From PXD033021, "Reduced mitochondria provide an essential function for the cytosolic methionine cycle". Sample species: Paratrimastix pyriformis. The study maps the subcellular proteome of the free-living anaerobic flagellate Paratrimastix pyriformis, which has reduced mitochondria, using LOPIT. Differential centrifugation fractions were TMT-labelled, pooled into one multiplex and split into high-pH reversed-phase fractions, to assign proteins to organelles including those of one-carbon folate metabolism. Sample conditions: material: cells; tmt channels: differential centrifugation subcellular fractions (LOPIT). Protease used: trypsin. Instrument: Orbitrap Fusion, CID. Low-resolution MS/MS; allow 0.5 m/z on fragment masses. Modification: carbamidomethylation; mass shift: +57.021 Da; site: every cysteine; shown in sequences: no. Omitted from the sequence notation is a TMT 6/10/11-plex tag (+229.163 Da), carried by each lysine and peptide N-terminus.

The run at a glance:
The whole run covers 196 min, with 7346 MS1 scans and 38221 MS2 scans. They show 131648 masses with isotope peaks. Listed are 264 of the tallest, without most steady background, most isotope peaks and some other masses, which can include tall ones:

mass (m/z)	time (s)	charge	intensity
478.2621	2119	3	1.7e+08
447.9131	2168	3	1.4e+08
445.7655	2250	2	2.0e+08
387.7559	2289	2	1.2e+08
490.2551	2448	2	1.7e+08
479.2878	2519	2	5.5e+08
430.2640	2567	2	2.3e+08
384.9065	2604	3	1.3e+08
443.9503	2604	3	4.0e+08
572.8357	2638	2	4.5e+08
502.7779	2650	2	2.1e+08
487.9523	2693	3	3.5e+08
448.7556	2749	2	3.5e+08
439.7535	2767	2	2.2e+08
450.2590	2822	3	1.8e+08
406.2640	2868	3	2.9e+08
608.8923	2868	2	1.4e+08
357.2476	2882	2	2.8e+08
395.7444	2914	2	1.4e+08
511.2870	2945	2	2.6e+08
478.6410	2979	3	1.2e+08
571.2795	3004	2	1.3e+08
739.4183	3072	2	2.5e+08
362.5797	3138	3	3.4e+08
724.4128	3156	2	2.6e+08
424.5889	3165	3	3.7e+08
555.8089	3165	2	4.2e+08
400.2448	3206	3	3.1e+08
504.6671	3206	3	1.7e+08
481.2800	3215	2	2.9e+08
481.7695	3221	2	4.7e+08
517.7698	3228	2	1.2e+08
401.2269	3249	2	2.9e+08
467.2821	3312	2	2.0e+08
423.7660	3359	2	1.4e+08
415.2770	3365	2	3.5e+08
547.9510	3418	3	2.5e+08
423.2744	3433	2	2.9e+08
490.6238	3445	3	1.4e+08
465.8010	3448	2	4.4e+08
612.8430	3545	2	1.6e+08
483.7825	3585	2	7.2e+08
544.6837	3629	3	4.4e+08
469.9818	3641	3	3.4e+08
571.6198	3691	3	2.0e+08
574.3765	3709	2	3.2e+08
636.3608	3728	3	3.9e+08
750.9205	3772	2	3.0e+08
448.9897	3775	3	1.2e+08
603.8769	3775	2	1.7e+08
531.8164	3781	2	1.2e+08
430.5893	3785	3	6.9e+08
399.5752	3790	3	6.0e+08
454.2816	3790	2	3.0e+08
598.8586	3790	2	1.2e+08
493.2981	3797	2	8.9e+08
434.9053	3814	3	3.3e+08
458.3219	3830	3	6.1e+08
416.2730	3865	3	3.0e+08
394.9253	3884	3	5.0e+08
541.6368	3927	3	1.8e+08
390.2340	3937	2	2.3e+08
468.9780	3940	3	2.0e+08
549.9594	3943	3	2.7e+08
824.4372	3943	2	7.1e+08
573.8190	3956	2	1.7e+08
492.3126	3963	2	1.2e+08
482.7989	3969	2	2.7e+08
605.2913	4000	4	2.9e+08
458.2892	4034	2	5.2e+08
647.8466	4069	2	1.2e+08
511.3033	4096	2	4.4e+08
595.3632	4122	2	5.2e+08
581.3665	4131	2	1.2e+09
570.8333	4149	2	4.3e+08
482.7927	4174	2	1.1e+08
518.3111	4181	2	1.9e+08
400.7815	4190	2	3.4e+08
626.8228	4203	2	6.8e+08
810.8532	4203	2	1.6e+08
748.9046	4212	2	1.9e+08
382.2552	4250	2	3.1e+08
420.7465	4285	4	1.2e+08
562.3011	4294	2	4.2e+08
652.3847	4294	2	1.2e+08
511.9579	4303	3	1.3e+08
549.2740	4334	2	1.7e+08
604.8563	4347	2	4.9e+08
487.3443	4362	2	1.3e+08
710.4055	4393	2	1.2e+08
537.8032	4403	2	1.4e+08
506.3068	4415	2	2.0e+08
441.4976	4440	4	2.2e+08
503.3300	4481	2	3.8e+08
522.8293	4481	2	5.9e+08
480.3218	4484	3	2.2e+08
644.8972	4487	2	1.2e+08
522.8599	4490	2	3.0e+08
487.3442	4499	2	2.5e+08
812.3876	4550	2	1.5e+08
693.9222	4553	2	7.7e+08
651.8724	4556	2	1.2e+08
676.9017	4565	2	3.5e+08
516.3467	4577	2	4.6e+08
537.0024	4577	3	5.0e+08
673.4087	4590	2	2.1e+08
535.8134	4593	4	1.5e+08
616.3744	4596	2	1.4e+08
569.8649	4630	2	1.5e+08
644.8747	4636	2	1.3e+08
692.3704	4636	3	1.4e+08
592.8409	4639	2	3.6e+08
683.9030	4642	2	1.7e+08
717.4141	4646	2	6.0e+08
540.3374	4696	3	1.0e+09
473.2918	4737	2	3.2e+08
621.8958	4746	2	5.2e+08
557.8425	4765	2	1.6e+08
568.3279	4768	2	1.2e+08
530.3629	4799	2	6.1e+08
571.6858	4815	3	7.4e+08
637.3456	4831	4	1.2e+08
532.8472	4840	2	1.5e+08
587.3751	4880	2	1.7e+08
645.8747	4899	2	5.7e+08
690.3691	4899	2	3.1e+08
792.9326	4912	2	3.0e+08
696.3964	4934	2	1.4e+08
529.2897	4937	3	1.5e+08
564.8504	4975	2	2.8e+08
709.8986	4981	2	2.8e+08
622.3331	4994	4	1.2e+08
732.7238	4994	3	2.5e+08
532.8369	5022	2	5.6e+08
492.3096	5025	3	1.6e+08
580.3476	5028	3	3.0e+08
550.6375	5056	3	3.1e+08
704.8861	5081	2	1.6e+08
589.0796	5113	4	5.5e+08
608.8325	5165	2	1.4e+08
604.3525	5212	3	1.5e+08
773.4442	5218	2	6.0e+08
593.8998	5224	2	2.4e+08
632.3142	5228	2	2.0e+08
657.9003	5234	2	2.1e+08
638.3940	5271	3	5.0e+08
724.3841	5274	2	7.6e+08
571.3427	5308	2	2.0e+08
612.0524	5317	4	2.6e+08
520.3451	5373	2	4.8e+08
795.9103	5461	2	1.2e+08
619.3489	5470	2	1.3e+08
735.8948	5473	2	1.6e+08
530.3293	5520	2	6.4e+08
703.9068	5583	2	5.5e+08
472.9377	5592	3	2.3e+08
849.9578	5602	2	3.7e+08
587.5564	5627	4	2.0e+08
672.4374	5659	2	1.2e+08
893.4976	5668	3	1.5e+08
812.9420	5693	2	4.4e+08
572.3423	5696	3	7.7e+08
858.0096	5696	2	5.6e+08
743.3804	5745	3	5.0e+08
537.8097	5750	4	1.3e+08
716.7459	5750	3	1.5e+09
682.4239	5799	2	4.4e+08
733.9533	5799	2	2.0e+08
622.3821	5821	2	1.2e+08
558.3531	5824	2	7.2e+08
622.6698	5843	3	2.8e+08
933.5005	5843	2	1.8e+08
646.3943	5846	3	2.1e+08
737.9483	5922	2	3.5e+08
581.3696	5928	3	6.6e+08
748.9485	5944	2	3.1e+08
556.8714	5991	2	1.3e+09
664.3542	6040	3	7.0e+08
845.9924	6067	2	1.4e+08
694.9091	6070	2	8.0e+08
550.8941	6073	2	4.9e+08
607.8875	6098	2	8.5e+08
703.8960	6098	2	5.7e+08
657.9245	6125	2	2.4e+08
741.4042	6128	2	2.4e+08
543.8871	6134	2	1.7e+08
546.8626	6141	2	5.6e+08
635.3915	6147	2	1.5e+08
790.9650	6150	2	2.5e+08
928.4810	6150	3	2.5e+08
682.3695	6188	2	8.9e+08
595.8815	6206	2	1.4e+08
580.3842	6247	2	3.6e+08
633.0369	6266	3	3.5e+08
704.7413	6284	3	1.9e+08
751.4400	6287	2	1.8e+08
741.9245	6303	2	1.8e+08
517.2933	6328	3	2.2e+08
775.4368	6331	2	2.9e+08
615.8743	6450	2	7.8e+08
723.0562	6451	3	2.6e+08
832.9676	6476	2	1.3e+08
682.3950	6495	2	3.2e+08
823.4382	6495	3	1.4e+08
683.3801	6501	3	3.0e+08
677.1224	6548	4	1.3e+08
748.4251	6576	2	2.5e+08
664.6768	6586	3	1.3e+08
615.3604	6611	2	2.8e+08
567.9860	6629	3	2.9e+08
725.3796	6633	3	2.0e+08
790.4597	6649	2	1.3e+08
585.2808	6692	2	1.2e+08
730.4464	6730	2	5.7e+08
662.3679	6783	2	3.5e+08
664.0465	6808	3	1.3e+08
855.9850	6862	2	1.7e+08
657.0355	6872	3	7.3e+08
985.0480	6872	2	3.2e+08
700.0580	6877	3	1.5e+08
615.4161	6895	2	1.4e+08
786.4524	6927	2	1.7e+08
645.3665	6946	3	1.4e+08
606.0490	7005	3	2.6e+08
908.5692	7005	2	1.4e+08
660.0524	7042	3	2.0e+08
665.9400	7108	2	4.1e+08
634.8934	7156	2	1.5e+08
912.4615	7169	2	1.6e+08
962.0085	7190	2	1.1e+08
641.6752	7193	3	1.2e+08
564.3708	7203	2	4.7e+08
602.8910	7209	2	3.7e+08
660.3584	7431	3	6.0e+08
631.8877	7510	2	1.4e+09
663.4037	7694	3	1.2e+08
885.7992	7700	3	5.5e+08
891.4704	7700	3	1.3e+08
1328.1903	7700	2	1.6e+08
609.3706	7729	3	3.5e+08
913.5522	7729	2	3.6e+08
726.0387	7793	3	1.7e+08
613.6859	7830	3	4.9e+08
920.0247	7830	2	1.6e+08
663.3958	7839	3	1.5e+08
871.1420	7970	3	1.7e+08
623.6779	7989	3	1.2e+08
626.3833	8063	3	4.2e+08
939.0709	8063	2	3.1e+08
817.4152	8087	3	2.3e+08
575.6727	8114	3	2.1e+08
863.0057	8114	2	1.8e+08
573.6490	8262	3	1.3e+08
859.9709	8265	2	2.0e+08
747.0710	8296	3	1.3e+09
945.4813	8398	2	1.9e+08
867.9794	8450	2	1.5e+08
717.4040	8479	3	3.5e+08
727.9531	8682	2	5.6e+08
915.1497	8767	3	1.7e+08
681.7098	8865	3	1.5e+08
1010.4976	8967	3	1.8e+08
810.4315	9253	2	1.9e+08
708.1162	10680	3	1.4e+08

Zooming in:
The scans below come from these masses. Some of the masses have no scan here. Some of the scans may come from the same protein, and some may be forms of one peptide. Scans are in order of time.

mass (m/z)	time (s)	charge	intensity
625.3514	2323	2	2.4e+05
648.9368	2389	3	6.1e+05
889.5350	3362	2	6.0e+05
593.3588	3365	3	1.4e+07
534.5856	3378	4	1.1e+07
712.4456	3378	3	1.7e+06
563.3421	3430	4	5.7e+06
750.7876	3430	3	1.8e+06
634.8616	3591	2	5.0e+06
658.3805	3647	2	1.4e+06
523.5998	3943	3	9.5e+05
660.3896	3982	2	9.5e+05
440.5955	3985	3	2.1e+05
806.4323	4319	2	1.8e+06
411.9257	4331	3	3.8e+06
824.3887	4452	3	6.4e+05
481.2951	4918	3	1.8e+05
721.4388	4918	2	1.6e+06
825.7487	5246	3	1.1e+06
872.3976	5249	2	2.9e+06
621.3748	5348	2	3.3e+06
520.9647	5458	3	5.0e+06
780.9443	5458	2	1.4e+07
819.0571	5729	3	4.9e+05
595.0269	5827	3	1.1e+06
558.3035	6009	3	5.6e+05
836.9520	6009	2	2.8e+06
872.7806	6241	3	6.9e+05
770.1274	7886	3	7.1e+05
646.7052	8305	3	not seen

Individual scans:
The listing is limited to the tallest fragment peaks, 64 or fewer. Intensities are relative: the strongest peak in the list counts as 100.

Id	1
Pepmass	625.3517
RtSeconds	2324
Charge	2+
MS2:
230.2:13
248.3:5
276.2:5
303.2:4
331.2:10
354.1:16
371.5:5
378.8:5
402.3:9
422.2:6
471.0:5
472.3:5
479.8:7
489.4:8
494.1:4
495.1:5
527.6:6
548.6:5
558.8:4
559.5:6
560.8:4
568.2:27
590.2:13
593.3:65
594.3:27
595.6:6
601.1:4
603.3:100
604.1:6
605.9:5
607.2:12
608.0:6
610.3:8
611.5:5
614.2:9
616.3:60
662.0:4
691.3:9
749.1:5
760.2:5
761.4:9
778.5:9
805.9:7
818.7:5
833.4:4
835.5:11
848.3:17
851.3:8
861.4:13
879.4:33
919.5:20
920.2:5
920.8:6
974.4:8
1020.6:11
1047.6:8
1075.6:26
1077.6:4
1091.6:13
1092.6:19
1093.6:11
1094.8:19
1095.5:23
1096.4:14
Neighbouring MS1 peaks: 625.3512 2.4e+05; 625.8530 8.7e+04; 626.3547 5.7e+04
Explained peaks:
472.3 y4
761.4 y7 +TTS
848.3 y8 +S
919.5 y9 +A
331.2 b1 +T
402.3 b2 +A
489.4 b3 +S
590.2 b4 +T
691.3 b5 +T
778.5 b6 +S
879.4 b7 +T
1075.6 b9 +PV
861.4 b7-H2O
303.2 a1
1047.6 a9
616.3 p-H2O++
Match: TASTTSTPVR
Est. probability: 0.99

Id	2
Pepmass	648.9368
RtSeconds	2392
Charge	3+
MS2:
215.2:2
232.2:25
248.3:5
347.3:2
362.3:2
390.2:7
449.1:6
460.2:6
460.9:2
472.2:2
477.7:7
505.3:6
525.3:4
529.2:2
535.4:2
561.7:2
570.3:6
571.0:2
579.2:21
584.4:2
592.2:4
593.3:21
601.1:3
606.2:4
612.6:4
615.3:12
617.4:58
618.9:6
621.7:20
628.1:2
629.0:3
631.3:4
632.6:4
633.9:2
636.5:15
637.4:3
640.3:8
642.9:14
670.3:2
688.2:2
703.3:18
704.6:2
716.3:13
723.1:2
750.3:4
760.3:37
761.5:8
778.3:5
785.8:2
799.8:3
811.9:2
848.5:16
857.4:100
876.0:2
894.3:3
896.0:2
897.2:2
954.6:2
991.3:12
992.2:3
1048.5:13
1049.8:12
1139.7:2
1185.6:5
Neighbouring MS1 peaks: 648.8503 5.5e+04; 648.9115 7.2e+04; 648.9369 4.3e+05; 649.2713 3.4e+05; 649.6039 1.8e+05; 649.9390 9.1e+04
Explained peaks:
232.2 y2 +GR
703.3 y6
760.3 y7 +G
954.6 y9 +GH
477.7 y9++
615.3 y11++ +CN(+0.98)
778.3 y14++ +PND
390.2 b1 +C
716.3 b4 +PND
991.3 b6 +CN(+0.98)
1048.5 b7 +G
1185.6 b8 +H
593.3 b8++
621.7 b9++ +G
750.3 b11++ +PC
799.8 b12++ +V
857.4 b13++ +D
848.5 b13-H2O++ or a5
642.9 p-H2O+++
761.5 y7 M+1
992.2 b6 M+1
Match: CPNDCN(+0.98)GHGPCVDGR
Est. probability: 0.99

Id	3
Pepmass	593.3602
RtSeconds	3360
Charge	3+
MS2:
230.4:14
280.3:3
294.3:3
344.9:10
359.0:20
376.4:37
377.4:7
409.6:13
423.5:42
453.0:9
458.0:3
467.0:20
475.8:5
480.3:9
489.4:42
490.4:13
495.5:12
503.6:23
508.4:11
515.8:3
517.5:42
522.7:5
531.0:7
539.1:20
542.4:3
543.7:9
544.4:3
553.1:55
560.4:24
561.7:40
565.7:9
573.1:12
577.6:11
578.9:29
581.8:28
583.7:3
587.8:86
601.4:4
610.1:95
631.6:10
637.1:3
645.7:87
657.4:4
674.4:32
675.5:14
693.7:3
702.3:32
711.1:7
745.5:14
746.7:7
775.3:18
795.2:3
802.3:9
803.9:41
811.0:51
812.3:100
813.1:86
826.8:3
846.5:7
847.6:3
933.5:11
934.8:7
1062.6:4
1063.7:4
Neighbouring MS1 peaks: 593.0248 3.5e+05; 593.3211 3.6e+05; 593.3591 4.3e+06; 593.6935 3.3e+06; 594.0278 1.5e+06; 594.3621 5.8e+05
Explained peaks:
376.4 y1 +K
489.4 y2 +L
560.4 y3 +A
674.4 y4 +N
745.5 y5 +A
846.5 y6 +T
933.5 y7 +S
1062.6 y8 +E
294.3 b1++ +K
359.0 b2++ +E
423.5 b3++ +E
467.0 b4++ +S
517.5 b5++ +T
553.1 b6++ +A
610.1 b7++ +N
645.7 b8++ +A
702.3 b9++ +L
542.4 y3-H2O
657.4 y4-NH3
508.4 b5-H2O++
377.4 y1 M+1
490.4 y2 M+1
675.5 y4 M+1
746.7 y5 M+1
847.6 y6 M+1
Match: KEESTANALK
Est. probability: 0.99

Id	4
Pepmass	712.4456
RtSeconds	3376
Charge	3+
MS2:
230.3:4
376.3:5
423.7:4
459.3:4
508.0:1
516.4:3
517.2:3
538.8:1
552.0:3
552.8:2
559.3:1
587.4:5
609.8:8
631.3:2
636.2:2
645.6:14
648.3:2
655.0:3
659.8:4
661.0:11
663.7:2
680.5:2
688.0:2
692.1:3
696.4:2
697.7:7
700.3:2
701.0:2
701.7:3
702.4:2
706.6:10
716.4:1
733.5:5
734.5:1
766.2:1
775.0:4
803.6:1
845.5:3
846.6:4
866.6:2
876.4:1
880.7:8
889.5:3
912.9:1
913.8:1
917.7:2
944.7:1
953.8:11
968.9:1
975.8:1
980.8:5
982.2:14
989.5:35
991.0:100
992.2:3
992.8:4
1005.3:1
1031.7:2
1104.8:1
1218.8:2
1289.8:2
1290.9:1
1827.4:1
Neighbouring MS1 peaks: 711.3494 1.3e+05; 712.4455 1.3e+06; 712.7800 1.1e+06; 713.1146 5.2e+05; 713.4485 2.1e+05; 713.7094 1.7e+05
Against scan 3, the neutral mass is about 357.26 Da heavier. Shared peaks include that scan's b7++, b8++ and y1. Shifted by that mass, divided by the ion's charge: scan 3's b9++ to 880.7 (b10++ here), y2 to 846.6 (y3 here), y4 to 1031.7 (y5 here), y7 to 1290.9 (y8 here).
Explained peaks:
376.3 y1 +K
733.5 y2 +K
846.6 y3 +L
459.3 y4++ +A
1031.7 y5 +N
516.4 y5++
552.0 y6++ +A
1290.9 y8 +ST
775.0 y10++ +EE
587.4 b1 +K
845.5 b3 +EE
609.8 b7++
1289.8 b8 +A
645.6 b8++
880.7 b10++ +LK
706.6 p-H2O+++
734.5 y2 M+1
Match: KEESTANALKK
Est. probability: 0.99

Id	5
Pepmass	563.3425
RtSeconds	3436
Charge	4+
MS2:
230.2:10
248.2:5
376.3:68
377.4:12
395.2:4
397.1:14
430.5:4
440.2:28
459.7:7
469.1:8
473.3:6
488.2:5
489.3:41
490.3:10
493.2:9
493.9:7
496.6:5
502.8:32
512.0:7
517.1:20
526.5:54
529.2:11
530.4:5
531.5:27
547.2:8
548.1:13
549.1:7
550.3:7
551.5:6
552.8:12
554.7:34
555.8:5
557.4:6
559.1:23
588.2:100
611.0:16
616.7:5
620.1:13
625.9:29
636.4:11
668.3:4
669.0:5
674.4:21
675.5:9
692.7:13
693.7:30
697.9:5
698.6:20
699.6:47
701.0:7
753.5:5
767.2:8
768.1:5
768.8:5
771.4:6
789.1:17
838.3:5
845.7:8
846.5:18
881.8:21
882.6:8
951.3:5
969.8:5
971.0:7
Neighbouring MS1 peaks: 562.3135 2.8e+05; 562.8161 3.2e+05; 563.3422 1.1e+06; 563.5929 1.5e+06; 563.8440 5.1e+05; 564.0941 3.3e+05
Against scan 3, this peptide measures about 472.28 Da heavier. Recurring here: scan 3's y1, y2, y4 and y6. Shifted by that mass, divided by the ion's charge: scan 3's b5++ to 753.5 (b7++ here), b6++ to 789.1 (b8++ here), b8++ to 881.8 (b10++ here).
Explained peaks:
376.3 y1 +K
489.3 y2 +L
674.4 y4 +NA
846.5 y6 +TA
517.1 y10+++
636.4 y11+++ +K
469.1 b6+++
753.5 b7++ +T
502.8 b7+++
789.1 b8++ +A
526.5 b8+++
881.8 b10++ +NA
588.2 b10+++
625.9 b11+++ +L
559.1 p-H2O++++
377.4 y1 M+1
490.3 y2 M+1
675.5 y4 M+1
Match: DKKEESTANALK
Est. probability: 0.99

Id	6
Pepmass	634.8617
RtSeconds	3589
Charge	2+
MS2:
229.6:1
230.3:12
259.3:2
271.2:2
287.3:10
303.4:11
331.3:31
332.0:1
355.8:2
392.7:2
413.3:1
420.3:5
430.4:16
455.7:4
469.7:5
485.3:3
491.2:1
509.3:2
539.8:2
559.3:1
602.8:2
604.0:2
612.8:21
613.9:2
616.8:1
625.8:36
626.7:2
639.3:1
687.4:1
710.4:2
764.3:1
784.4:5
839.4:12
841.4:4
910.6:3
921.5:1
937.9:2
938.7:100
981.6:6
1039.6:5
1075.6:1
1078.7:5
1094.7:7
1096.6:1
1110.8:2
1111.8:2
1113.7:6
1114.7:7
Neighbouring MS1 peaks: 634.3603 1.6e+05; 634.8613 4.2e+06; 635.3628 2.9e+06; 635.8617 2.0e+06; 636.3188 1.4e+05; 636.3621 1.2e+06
Explained peaks:
430.4 y4
784.4 y8
392.7 y8++
841.4 y9 +G
938.7 y10 +P
469.7 y10++
331.3 b1 +T
485.3 b3 +PG
710.4 b6 +PGA
839.4 b7 +Q(+0.98)
910.6 b8 +A
981.6 b9 +A
1094.7 b10 +L
303.4 a1
625.8 p-H2O++
Match: TPGPGAQ(+0.98)AALR
Est. probability: 0.99

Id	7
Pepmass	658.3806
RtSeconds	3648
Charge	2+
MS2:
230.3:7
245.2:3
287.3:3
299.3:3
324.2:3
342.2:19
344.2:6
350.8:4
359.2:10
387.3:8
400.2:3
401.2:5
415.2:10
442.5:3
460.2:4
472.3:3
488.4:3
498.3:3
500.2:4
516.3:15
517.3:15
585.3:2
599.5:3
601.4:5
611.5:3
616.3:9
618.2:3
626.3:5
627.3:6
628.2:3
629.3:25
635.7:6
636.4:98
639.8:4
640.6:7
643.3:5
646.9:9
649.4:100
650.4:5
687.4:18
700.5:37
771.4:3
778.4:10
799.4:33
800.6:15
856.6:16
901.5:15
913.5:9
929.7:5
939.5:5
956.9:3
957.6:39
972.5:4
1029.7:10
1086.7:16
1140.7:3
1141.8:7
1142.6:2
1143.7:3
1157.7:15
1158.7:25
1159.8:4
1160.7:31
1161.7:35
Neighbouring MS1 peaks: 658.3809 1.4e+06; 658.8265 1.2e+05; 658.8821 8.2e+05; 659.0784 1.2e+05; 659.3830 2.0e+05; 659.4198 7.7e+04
Explained peaks:
359.2 y3 +PSR
460.2 y4 +T
517.3 y5 +G
616.3 y6 +V
687.4 y7 +A
901.5 y9 +TI
972.5 y10 +A
1029.7 y11 +G
287.3 b1 +G
344.2 b2 +G
415.2 b3 +A
516.3 b4 +T
629.3 b5 +I
700.5 b6 +A
799.4 b7 +V
856.6 b8 +G
957.6 b9 +T
1141.8 b11 +PS
245.2 y2-NH3
342.2 y3-NH3
500.2 y5-NH3
498.3 b4-H2O
611.5 b5-H2O
939.5 b9-H2O
387.3 a3
488.4 a4
601.4 a5
649.4 p-H2O++
1142.6 b11 M+1
Match: GGATIAVGTPSR
Est. probability: 0.99

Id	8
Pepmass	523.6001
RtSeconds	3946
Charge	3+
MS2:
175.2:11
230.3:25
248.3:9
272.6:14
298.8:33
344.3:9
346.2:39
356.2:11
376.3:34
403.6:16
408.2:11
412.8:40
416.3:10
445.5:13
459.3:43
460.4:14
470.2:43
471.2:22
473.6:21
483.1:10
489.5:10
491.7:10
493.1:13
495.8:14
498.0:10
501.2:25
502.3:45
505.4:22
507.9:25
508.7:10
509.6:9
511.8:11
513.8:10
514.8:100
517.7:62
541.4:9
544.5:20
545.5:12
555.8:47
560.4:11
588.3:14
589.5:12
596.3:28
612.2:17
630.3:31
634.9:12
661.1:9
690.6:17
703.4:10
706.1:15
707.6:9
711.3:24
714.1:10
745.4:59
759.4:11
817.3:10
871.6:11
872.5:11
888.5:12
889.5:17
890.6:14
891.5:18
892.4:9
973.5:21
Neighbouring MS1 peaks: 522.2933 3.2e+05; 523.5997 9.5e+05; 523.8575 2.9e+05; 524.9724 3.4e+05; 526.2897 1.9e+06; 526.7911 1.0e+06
Explained peaks: no ion series assigned
Match: no reliable match

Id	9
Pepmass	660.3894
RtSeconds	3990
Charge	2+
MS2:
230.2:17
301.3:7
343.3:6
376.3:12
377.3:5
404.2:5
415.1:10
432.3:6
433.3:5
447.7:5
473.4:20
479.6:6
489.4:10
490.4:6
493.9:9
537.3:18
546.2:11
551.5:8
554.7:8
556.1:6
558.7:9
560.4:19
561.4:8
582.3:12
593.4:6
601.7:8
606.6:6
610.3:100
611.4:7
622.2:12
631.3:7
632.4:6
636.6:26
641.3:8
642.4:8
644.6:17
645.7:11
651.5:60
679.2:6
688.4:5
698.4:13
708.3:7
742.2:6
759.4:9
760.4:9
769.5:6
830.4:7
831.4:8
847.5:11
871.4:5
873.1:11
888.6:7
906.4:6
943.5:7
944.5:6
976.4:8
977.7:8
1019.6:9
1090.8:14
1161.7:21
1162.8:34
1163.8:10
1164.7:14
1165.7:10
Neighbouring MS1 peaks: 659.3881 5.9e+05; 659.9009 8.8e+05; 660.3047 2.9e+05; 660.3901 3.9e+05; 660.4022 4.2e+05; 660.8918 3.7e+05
Explained peaks:
473.4 y2 +PK
698.4 y5 +GPA
769.5 y6 +A
404.2 b2 +SS
551.5 b3 +F
622.2 b4 +A
847.5 b7 +GPA
376.3 y1 or a2
651.5 p-H2O++
Match: SSFAGPAPK
Est. probability: 0.85
Not ruled out: something else 0.15

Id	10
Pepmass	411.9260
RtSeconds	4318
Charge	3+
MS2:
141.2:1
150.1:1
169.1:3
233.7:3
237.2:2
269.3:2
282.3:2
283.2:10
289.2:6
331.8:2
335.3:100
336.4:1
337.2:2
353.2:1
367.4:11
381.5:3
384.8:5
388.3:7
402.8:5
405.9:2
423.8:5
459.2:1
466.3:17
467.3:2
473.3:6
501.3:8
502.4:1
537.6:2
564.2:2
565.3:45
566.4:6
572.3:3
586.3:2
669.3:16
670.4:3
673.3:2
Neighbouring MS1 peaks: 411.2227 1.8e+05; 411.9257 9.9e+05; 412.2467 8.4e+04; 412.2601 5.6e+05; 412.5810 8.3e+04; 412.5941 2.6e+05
Explained peaks:
289.2 y3 +GGR
388.3 y4 +V
501.3 y5 +L
572.3 y6 +A
669.3 y7 +P
335.3 y7++
384.8 y8++ +V
466.3 b2 +VH
233.7 b2++
565.3 b3 +V
283.2 b3++
331.8 b4++ +P
367.4 b5++ +A
423.8 b6++ +L
473.3 b7++ +V
467.3 b2 M+1
502.4 y5 M+1
566.4 b3 M+1
670.4 y7 M+1
Match: VHVPALVGGR
Est. probability: 0.99

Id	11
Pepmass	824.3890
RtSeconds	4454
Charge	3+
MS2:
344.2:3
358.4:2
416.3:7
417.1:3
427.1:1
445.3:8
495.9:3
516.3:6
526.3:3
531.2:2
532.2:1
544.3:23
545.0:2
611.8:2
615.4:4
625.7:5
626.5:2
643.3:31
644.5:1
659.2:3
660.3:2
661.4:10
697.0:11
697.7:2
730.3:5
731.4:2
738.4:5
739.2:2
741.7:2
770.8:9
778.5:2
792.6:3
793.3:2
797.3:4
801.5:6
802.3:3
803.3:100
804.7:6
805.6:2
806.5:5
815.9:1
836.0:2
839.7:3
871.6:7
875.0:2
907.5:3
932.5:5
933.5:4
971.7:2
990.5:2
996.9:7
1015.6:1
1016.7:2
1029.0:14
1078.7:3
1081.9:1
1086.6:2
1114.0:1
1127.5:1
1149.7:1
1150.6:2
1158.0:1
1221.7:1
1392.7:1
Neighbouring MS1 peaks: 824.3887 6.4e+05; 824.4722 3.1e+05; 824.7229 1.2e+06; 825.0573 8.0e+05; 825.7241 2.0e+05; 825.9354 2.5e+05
Explained peaks:
730.3 y7
801.5 y8 +A
932.5 y9 +M
1150.6 y11 +AM(+15.99)
344.2 b4++
495.9 b7++ +ESS
661.4 b10++ +PYA
697.0 b11++ +A
770.8 b12++ +M(+15.99)
836.0 b13++ +M
871.6 b14++ +A
544.3 a3 or b8++
731.4 y7 M+1
802.3 y8 M+1
Match: ADRDESSPYAAM(+15.99)MAAQDVAAR
Est. probability: 0.95

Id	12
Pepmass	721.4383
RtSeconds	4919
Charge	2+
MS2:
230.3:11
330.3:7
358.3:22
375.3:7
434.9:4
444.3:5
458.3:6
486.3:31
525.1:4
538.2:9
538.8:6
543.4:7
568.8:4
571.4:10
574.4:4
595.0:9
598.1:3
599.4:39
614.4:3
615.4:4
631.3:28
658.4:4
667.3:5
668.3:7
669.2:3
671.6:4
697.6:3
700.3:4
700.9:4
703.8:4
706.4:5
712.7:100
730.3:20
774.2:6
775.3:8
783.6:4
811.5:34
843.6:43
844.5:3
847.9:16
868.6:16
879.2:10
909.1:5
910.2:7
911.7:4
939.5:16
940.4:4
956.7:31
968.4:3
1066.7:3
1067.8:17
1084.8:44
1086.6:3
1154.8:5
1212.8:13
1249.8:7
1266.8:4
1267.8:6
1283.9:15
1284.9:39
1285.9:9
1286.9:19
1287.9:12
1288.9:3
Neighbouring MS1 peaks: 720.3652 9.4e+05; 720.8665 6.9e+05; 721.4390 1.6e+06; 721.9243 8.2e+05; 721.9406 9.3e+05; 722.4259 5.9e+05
Explained peaks:
375.3 y3 +SLR
574.4 y5 +AQ
631.3 y6 +G
730.3 y7 +V
843.6 y8 +I
956.7 y9 +I
1084.8 y10 +Q
358.3 b1 +Q
486.3 b2 +Q
599.4 b3 +I
811.5 b5 +IV
868.6 b6 +G
939.5 b7 +A
1067.8 b8 +Q
1154.8 b9 +S
1267.8 b10 +L
614.4 y6-NH3
1066.7 y10-H2O
1249.8 b10-H2O
330.3 a1
458.3 a2
571.4 a3
783.6 a5
911.7 a7
712.7 p-H2O++
844.5 y8 M+1
940.4 b7 M+1
Match: QQIIVGAQSLR
Est. probability: 0.99

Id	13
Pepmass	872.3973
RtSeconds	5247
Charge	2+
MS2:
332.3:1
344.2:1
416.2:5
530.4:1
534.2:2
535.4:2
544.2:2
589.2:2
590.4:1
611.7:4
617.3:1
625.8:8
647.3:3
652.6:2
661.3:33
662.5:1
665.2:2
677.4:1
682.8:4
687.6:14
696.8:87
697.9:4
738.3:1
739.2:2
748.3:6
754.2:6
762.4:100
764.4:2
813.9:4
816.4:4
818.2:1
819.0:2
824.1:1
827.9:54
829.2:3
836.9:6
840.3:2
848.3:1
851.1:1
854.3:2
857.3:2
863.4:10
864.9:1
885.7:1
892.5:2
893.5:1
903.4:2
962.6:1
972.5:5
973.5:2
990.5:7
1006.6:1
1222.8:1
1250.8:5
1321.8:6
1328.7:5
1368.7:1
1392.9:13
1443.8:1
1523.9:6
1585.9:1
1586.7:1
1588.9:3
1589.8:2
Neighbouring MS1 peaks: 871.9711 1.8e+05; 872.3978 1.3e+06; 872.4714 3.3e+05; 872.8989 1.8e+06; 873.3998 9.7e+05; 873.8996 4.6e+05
Explained peaks:
1328.7 y12
665.2 y12++
416.2 b2 +AD
687.6 b4 +RD
816.4 b5 +E
990.5 b7 +SS
1250.8 b9 +PY
625.8 b9++
1321.8 b10 +A
661.3 b10++
1392.9 b11 +A
696.8 b11++
1523.9 b12 +M
762.4 b12++
827.9 b13++ +M
972.5 b7-H2O
863.4 p-H2O++
Match: ADRDESSPYAAMMA
Est. probability: 0.99

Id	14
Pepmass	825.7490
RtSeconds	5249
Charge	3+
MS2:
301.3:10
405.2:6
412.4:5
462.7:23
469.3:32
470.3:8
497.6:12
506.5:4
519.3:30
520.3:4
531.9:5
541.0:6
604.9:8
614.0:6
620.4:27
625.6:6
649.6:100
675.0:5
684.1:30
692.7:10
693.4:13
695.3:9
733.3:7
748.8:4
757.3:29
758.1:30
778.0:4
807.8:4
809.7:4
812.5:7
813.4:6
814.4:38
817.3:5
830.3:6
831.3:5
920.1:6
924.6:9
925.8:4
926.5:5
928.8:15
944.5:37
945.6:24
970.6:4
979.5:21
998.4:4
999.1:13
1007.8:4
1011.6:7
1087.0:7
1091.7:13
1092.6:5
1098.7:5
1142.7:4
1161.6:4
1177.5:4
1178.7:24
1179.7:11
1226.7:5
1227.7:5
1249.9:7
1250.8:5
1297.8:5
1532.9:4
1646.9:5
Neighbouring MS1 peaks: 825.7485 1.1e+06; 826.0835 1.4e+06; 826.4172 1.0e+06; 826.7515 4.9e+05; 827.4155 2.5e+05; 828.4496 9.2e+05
Explained peaks:
405.2 y3 +TER
519.3 y5 +GG
620.4 y6 +T
944.5 y9 +NPI
1091.7 y10 +F
1178.7 y11 +S
625.6 y12++ +A
301.3 b1 +A
469.3 b3 +PA
695.3 b5 +PE
924.6 b7 +QT
1011.6 b8 +S
1098.7 b9 +S
1226.7 b10 +Q
1297.8 b11 +A
649.6 b11++
692.7 b12++ +S
928.8 b16++
1007.8 b18++ +TG
812.5 y8-H2O
926.5 y9-H2O
1161.6 y11-NH3
684.1 b12-H2O++
757.3 b13-H2O++
814.4 b14-H2O++
470.3 b3 M+1
520.3 y5 M+1
925.8 b7 M+1
945.6 y9 M+1
1092.6 y10 M+1
1179.7 y11 M+1
1227.7 b10 M+1
Match: APAPEQTSSQASFNPITGGTER
Est. probability: 0.99

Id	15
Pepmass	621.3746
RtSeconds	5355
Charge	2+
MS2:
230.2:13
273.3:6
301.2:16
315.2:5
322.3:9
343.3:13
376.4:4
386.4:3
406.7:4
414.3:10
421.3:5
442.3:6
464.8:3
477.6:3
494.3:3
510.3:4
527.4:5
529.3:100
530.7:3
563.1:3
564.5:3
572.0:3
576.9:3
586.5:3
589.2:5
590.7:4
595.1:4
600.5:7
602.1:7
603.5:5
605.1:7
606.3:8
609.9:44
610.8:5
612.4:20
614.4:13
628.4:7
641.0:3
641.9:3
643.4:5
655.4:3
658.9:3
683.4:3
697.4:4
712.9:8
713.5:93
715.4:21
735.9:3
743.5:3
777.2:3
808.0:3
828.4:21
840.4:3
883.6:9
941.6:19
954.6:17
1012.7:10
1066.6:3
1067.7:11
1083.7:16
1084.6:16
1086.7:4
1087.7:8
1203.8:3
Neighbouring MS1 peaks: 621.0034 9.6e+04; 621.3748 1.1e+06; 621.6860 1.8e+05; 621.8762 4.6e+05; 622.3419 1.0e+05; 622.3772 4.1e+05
Explained peaks:
527.4 y5
614.4 y6 +S
713.5 y7 +V
828.4 y8 +D
941.6 y9 +I
301.2 b1 +A
414.3 b2 +I
529.3 b3 +D
628.4 b4 +V
715.4 b5 +S
883.6 b7 +PA
954.6 b8 +A
1067.7 b9 +L
510.3 y5-NH3
697.4 b5-H2O
273.3 a1
386.4 a2
612.4 p-H2O++
Match: AIDVSPAALR
Est. probability: 0.99

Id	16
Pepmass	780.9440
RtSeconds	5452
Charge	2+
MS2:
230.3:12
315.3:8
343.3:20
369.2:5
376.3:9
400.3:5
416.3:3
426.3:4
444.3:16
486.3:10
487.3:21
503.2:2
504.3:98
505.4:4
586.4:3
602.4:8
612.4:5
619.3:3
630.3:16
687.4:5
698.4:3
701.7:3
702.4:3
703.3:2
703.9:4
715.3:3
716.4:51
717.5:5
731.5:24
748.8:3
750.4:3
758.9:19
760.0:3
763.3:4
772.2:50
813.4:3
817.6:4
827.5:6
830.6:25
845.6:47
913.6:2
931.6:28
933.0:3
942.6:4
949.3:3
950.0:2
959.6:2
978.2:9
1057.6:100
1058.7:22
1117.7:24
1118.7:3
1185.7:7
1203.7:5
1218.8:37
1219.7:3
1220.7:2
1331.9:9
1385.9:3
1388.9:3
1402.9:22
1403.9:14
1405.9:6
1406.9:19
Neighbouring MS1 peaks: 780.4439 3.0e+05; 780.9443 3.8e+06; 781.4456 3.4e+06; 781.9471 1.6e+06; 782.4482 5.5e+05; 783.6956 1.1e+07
Explained peaks:
376.3 y1 +K
504.3 y2 +Q
619.3 y3 +D
716.4 y4 +P
830.6 y5 +N
931.6 y6 +T
1117.7 y7 +W
1218.8 y8 +T
343.3 b1 +L
444.3 b2 +T
630.3 b3 +W
731.5 b4 +T
845.6 b5 +N
942.6 b6 +P
1057.6 b7 +D
1185.7 b8 +Q
486.3 y2-H2O
487.3 y2-NH3
698.4 y4-H2O
813.4 y5-NH3
913.6 y6-H2O
426.3 b2-H2O
612.4 b3-H2O
827.5 b5-H2O
315.3 a1
416.3 a2
817.6 a5
772.2 p-H2O++
505.4 y2 M+1
717.5 y4 M+1
1058.7 b7 M+1
1118.7 y7 M+1
1219.7 y8 M+1
Match: LTWTNPDQK
Est. probability: 0.99

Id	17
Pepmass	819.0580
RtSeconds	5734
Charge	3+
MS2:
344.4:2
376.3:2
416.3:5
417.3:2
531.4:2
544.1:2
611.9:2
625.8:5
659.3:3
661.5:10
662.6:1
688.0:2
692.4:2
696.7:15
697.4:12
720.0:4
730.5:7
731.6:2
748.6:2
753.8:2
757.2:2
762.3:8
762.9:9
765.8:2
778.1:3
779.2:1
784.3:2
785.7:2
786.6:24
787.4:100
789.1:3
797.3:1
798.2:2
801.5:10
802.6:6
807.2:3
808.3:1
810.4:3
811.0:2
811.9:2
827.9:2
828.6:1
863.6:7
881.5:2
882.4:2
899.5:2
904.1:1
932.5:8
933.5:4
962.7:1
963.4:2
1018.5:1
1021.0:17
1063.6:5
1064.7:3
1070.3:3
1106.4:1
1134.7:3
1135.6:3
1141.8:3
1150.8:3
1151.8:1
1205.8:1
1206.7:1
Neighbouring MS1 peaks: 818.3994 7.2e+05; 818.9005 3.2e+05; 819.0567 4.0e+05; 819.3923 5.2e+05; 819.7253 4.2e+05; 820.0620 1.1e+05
Relative to scan 11, the neutral mass is about 15.99 Da lighter. Shared peaks include scan 11's b10++, b11++, y7, y8 and y9. Shifted by that mass, divided by the ion's charge: scan 11's b14++ to 863.6, y11 to 1134.7.
Explained peaks:
531.4 y5
659.3 y6 +Q
730.5 y7 +A
801.5 y8 +A
932.5 y9 +M
1063.6 y10 +M
1134.7 y11 +A
625.8 b9++
661.5 b10++ +A
696.7 b11++ +A
863.6 b14++ +MMA
1070.3 b18++
688.0 b11-H2O++
731.6 y7 M+1
802.6 y8 M+1
1064.7 y10 M+1
Match: ADRDESSPYAAMMAAQDVAAR
Est. probability: 0.99

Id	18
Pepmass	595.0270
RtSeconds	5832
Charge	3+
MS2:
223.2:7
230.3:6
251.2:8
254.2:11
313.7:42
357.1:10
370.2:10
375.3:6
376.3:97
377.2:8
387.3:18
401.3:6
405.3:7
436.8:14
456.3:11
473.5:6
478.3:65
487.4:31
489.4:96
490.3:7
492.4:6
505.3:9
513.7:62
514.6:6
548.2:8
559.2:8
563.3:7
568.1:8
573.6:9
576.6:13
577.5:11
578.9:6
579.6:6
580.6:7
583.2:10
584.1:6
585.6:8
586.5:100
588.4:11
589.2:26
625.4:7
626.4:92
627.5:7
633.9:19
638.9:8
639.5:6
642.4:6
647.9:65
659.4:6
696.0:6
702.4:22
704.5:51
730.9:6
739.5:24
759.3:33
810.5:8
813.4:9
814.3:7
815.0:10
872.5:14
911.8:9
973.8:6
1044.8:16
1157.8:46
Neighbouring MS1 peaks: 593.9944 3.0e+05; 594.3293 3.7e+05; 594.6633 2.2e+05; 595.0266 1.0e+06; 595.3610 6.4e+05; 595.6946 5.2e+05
Explained peaks:
376.3 y1 +K
489.4 y2 +I
626.4 y3 +H
313.7 y3++
739.5 y4 +L
370.2 y4++
810.5 y5 +A
456.3 y6++ +T
702.4 b4
759.3 b5 +G
872.5 b6 +I
436.8 b6++
487.4 b7++ +T
1157.8 b9 +AL
647.9 b10++ +H
704.5 b11++ +I
478.3 b7-H2O++
513.7 b8-H2O++
638.9 b10-H2O++
377.2 y1 M+1
627.5 y3 M+1
Match: CQALGITALHIK
Est. probability: 0.99

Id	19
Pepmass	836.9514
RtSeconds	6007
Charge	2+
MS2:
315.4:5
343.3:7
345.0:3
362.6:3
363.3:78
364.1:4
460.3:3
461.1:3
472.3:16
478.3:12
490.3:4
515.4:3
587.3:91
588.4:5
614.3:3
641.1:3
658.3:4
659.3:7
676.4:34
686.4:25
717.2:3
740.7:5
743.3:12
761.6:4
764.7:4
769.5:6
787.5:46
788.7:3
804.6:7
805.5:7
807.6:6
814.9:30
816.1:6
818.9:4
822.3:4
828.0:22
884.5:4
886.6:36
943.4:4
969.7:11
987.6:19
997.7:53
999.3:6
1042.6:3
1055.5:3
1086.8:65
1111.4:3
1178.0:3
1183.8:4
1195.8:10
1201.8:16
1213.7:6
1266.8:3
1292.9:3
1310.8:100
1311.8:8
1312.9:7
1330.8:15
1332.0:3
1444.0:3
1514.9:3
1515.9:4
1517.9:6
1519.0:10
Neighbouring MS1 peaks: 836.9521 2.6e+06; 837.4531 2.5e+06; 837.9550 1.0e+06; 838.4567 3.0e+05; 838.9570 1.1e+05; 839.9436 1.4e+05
Explained peaks:
363.3 y3 +STR
478.3 y4 +D
676.4 y6 +PT
886.6 y8 +PI
987.6 y9 +T
1086.8 y10 +V
1201.8 y11 +D
1330.8 y12 +E
343.3 b1 +I
472.3 b2 +E
587.3 b3 +D
686.4 b4 +V
787.5 b5 +T
884.5 b6 +P
997.7 b7 +I
1195.8 b9 +PT
1310.8 b10 +D
460.3 y4-H2O
659.3 y6-NH3
1183.8 y11-H2O
769.5 b5-H2O
1292.9 b10-H2O
315.4 a1
969.7 a7 or y9-H2O
828.0 p-H2O++
364.1 y3 M+1
588.4 b3 M+1
1311.8 b10 M+1
Match: IEDVTPIPTDSTR
Est. probability: 0.99

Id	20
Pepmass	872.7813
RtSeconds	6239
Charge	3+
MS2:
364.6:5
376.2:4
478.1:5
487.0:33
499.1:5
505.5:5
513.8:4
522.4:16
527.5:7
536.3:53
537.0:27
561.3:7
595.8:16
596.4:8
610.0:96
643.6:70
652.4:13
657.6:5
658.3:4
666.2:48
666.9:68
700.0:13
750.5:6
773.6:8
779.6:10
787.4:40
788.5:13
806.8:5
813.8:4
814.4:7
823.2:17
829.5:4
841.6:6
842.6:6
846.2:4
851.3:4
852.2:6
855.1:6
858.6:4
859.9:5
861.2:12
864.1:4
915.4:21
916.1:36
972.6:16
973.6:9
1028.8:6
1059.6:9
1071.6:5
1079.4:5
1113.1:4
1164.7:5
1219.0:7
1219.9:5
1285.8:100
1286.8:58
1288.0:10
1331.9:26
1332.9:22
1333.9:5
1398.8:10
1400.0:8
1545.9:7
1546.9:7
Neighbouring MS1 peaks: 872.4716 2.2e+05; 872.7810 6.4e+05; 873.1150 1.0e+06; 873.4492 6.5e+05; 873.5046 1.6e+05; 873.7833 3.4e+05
Explained peaks:
561.3 y5
787.4 y7 +PE
1059.6 y10 +SGQ
1285.8 y12 +PE
643.6 y12++
1398.8 y13 +L
700.0 y13++
1545.9 y14 +F
773.6 y14++
858.6 b5
1071.6 b7 +NV
536.3 b7++
610.0 b8++ +F
1331.9 b9 +L
779.6 b11++ +PE
1028.8 b16++
1079.4 b17++ +T
841.6 b5-NH3
842.6 b13-H2O++
487.0 b6++ or y9++
823.2 y15++ or b12++
915.4 y8 or b14++
972.6 y9 or b6
788.5 y7 M+1
1286.8 y12 M+1
1332.9 b9 M+1
1400.0 y13 M+1
1546.9 y14 M+1
Match: YNHTLNVFLPESGQPETGIDR
Est. probability: 0.99

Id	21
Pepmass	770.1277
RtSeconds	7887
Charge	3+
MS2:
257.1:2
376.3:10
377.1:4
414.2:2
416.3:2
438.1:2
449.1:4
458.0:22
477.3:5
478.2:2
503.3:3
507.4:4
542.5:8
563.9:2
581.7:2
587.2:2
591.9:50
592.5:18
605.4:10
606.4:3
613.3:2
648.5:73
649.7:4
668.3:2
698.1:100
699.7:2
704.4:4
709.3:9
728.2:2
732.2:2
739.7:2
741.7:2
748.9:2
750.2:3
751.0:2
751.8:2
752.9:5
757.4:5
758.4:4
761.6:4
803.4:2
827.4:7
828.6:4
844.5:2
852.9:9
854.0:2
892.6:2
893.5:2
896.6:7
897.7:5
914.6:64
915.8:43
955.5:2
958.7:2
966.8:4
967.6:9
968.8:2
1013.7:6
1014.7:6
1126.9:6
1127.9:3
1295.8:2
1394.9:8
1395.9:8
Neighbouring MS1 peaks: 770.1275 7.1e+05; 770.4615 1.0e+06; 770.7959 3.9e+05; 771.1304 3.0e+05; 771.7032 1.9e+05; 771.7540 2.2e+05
Explained peaks:
376.3 y1 +K
477.3 y2 +T
605.4 y3 +Q
704.4 y4 +V
914.6 y6 +PL
458.0 y6++
1013.7 y7 +V
507.4 y7++
563.9 y8++ +L
741.7 y11++ +QQV
503.3 b3 +DAS
827.4 b7
955.5 b8 +Q
542.5 b9++ +Q
591.9 b10++ +V
648.5 b11++ +L
1394.9 b12 +V
698.1 b12++
852.9 b15++ +PLV
896.6 y6-H2O
377.1 y1 M+1
478.2 y2 M+1
606.4 y3 M+1
1395.9 b12 M+1
Match: DASPGAVQQVLVPLVQTK
Est. probability: 0.99

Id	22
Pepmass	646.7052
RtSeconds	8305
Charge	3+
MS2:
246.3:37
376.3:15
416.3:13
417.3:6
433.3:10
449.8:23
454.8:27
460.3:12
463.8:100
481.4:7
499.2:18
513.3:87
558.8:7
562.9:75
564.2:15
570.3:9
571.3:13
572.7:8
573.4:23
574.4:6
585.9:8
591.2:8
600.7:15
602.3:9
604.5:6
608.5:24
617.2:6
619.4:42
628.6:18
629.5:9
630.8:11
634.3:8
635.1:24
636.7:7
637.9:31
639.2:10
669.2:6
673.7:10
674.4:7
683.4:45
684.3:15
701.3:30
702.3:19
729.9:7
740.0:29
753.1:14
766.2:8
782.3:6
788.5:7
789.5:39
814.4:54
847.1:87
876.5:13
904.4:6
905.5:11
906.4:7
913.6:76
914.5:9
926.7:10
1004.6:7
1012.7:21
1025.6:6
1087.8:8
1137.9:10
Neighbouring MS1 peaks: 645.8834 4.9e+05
Explained peaks:
246.3 y2 +AR
460.3 y4 +VD
573.4 y5 +I
701.3 y6 +Q
814.4 y7 +L
913.6 y8 +V
1012.7 y9 +V
571.3 b3 +VIE
926.7 b6 +MSH
463.8 b6++
1025.6 b7 +V
513.3 b7++
562.9 b8++ +V
683.4 b10++ +LQ
847.1 b13++ +IVD
740.0 b11++ or y13-H2O++
789.5 b5 or b12++
574.4 y5 M+1
914.5 y8 M+1
Match: VIEMSHVVLQIVDAR
Est. probability: 0.99

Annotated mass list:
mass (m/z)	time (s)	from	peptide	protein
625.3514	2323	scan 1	TASTTSTPVR	Cilia- and flagella-associated protein 263 (A0ABQ8UE12)
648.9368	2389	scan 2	CPNDCN(+0.98)GHGPCVDGR	EGF-like domain-containing protein (A0ABQ8UMT4)
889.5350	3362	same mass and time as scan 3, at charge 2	KEESTANALK	Small subunit ribosomal protein S14e (A0ABQ9YMN4)
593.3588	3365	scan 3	KEESTANALK	Small subunit ribosomal protein S14e (A0ABQ9YMN4)
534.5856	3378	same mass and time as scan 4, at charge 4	KEESTANALKK	Small subunit ribosomal protein S14e (A0ABQ9YMN4)
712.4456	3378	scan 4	KEESTANALKK	Small subunit ribosomal protein S14e (A0ABQ9YMN4)
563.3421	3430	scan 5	DKKEESTANALK	Small subunit ribosomal protein S14e (A0ABQ9YMN4)
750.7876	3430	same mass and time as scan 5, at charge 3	DKKEESTANALK	Small subunit ribosomal protein S14e (A0ABQ9YMN4)
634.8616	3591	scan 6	TPGPGAQ(+0.98)AALR	Small subunit ribosomal protein S14e (A0ABQ9YMN4)
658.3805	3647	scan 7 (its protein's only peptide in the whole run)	GGATIAVGTPSR	Uncharacterized protein (A0ABQ8UX57) (rests on one peptide)
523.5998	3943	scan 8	unlabelled	-
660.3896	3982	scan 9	SSFAGPAPK	Uncharacterized protein (A0ABQ8UFI6)
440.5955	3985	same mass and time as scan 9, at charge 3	SSFAGPAPK	Uncharacterized protein (A0ABQ8UFI6)
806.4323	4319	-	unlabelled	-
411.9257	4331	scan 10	VHVPALVGGR	EGF-like domain-containing protein (A0ABQ8UMT4)
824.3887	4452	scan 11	ADRDESSPYAAM(+15.99)MAAQDVAAR	Small subunit ribosomal protein S14e (A0ABQ9YMN4)
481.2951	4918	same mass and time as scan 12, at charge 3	QQIIVGAQSLR	Cilia- and flagella-associated protein 263 (A0ABQ8UE12)
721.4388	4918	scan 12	QQIIVGAQSLR	Cilia- and flagella-associated protein 263 (A0ABQ8UE12)
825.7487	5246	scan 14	APAPEQTSSQASFNPITGGTER	Uncharacterized protein (A0ABQ8UFI6)
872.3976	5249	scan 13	ADRDESSPYAAMMA	Small subunit ribosomal protein S14e (A0ABQ9YMN4)
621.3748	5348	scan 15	AIDVSPAALR	EGF-like domain-containing protein (A0ABQ8UMT4)
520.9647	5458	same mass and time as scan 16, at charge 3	LTWTNPDQK	EGF-like domain-containing protein (A0ABQ8UMT4)
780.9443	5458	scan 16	LTWTNPDQK	EGF-like domain-containing protein (A0ABQ8UMT4)
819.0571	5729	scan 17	ADRDESSPYAAMMAAQDVAAR	Small subunit ribosomal protein S14e (A0ABQ9YMN4)
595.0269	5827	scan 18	CQALGITALHIK	Small subunit ribosomal protein S14e (A0ABQ9YMN4)
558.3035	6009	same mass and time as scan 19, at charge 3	IEDVTPIPTDSTR	Small subunit ribosomal protein S14e (A0ABQ9YMN4)
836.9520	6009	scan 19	IEDVTPIPTDSTR	Small subunit ribosomal protein S14e (A0ABQ9YMN4)
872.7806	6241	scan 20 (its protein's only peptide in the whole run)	YNHTLNVFLPESGQPETGIDR	Centrosomal protein 43 (A0ABQ8UCY6) (rests on one peptide)
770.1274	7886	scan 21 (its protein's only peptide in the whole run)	DASPGAVQQVLVPLVQTK	Peptidase C19 ubiquitin carboxyl-terminal hydrolase domain-containing protein (A0ABQ8UJC1) (rests on one peptide)
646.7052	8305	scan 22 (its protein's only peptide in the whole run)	VIEMSHVVLQIVDAR	GTPase LSG1-2 (A0ABQ8UIU6) (rests on one peptide)

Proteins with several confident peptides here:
- Scans 1 and 12: 2 peptides of Cilia- and flagella-associated protein 263 (PAPYR_10045, A0ABQ8UE12). These scans cover residues 118-128 and 325-334 of its 347 residues.
- Scans 2, 10, 15 and 16: 4 peptides of EGF-like domain-containing protein (PAPYR_5068, A0ABQ8UMT4). These scans cover residues 275-284, 337-345, 666-675 and 704-718 of its 852 residues.
- Scans 3, 4, 5, 6, 11, 13, 17, 18 and 19: 8 peptides of Small subunit ribosomal protein S14e (PAPYR_1246, A0ABQ9YMN4). These scans cover residues 16-28, 73-105, 116-126 and 138-150 of its 160 residues.
- Scans 9 and 14: 2 peptides of Uncharacterized protein (PAPYR_8679, A0ABQ8UFI6). These scans cover residues 109-139 of its 168 residues.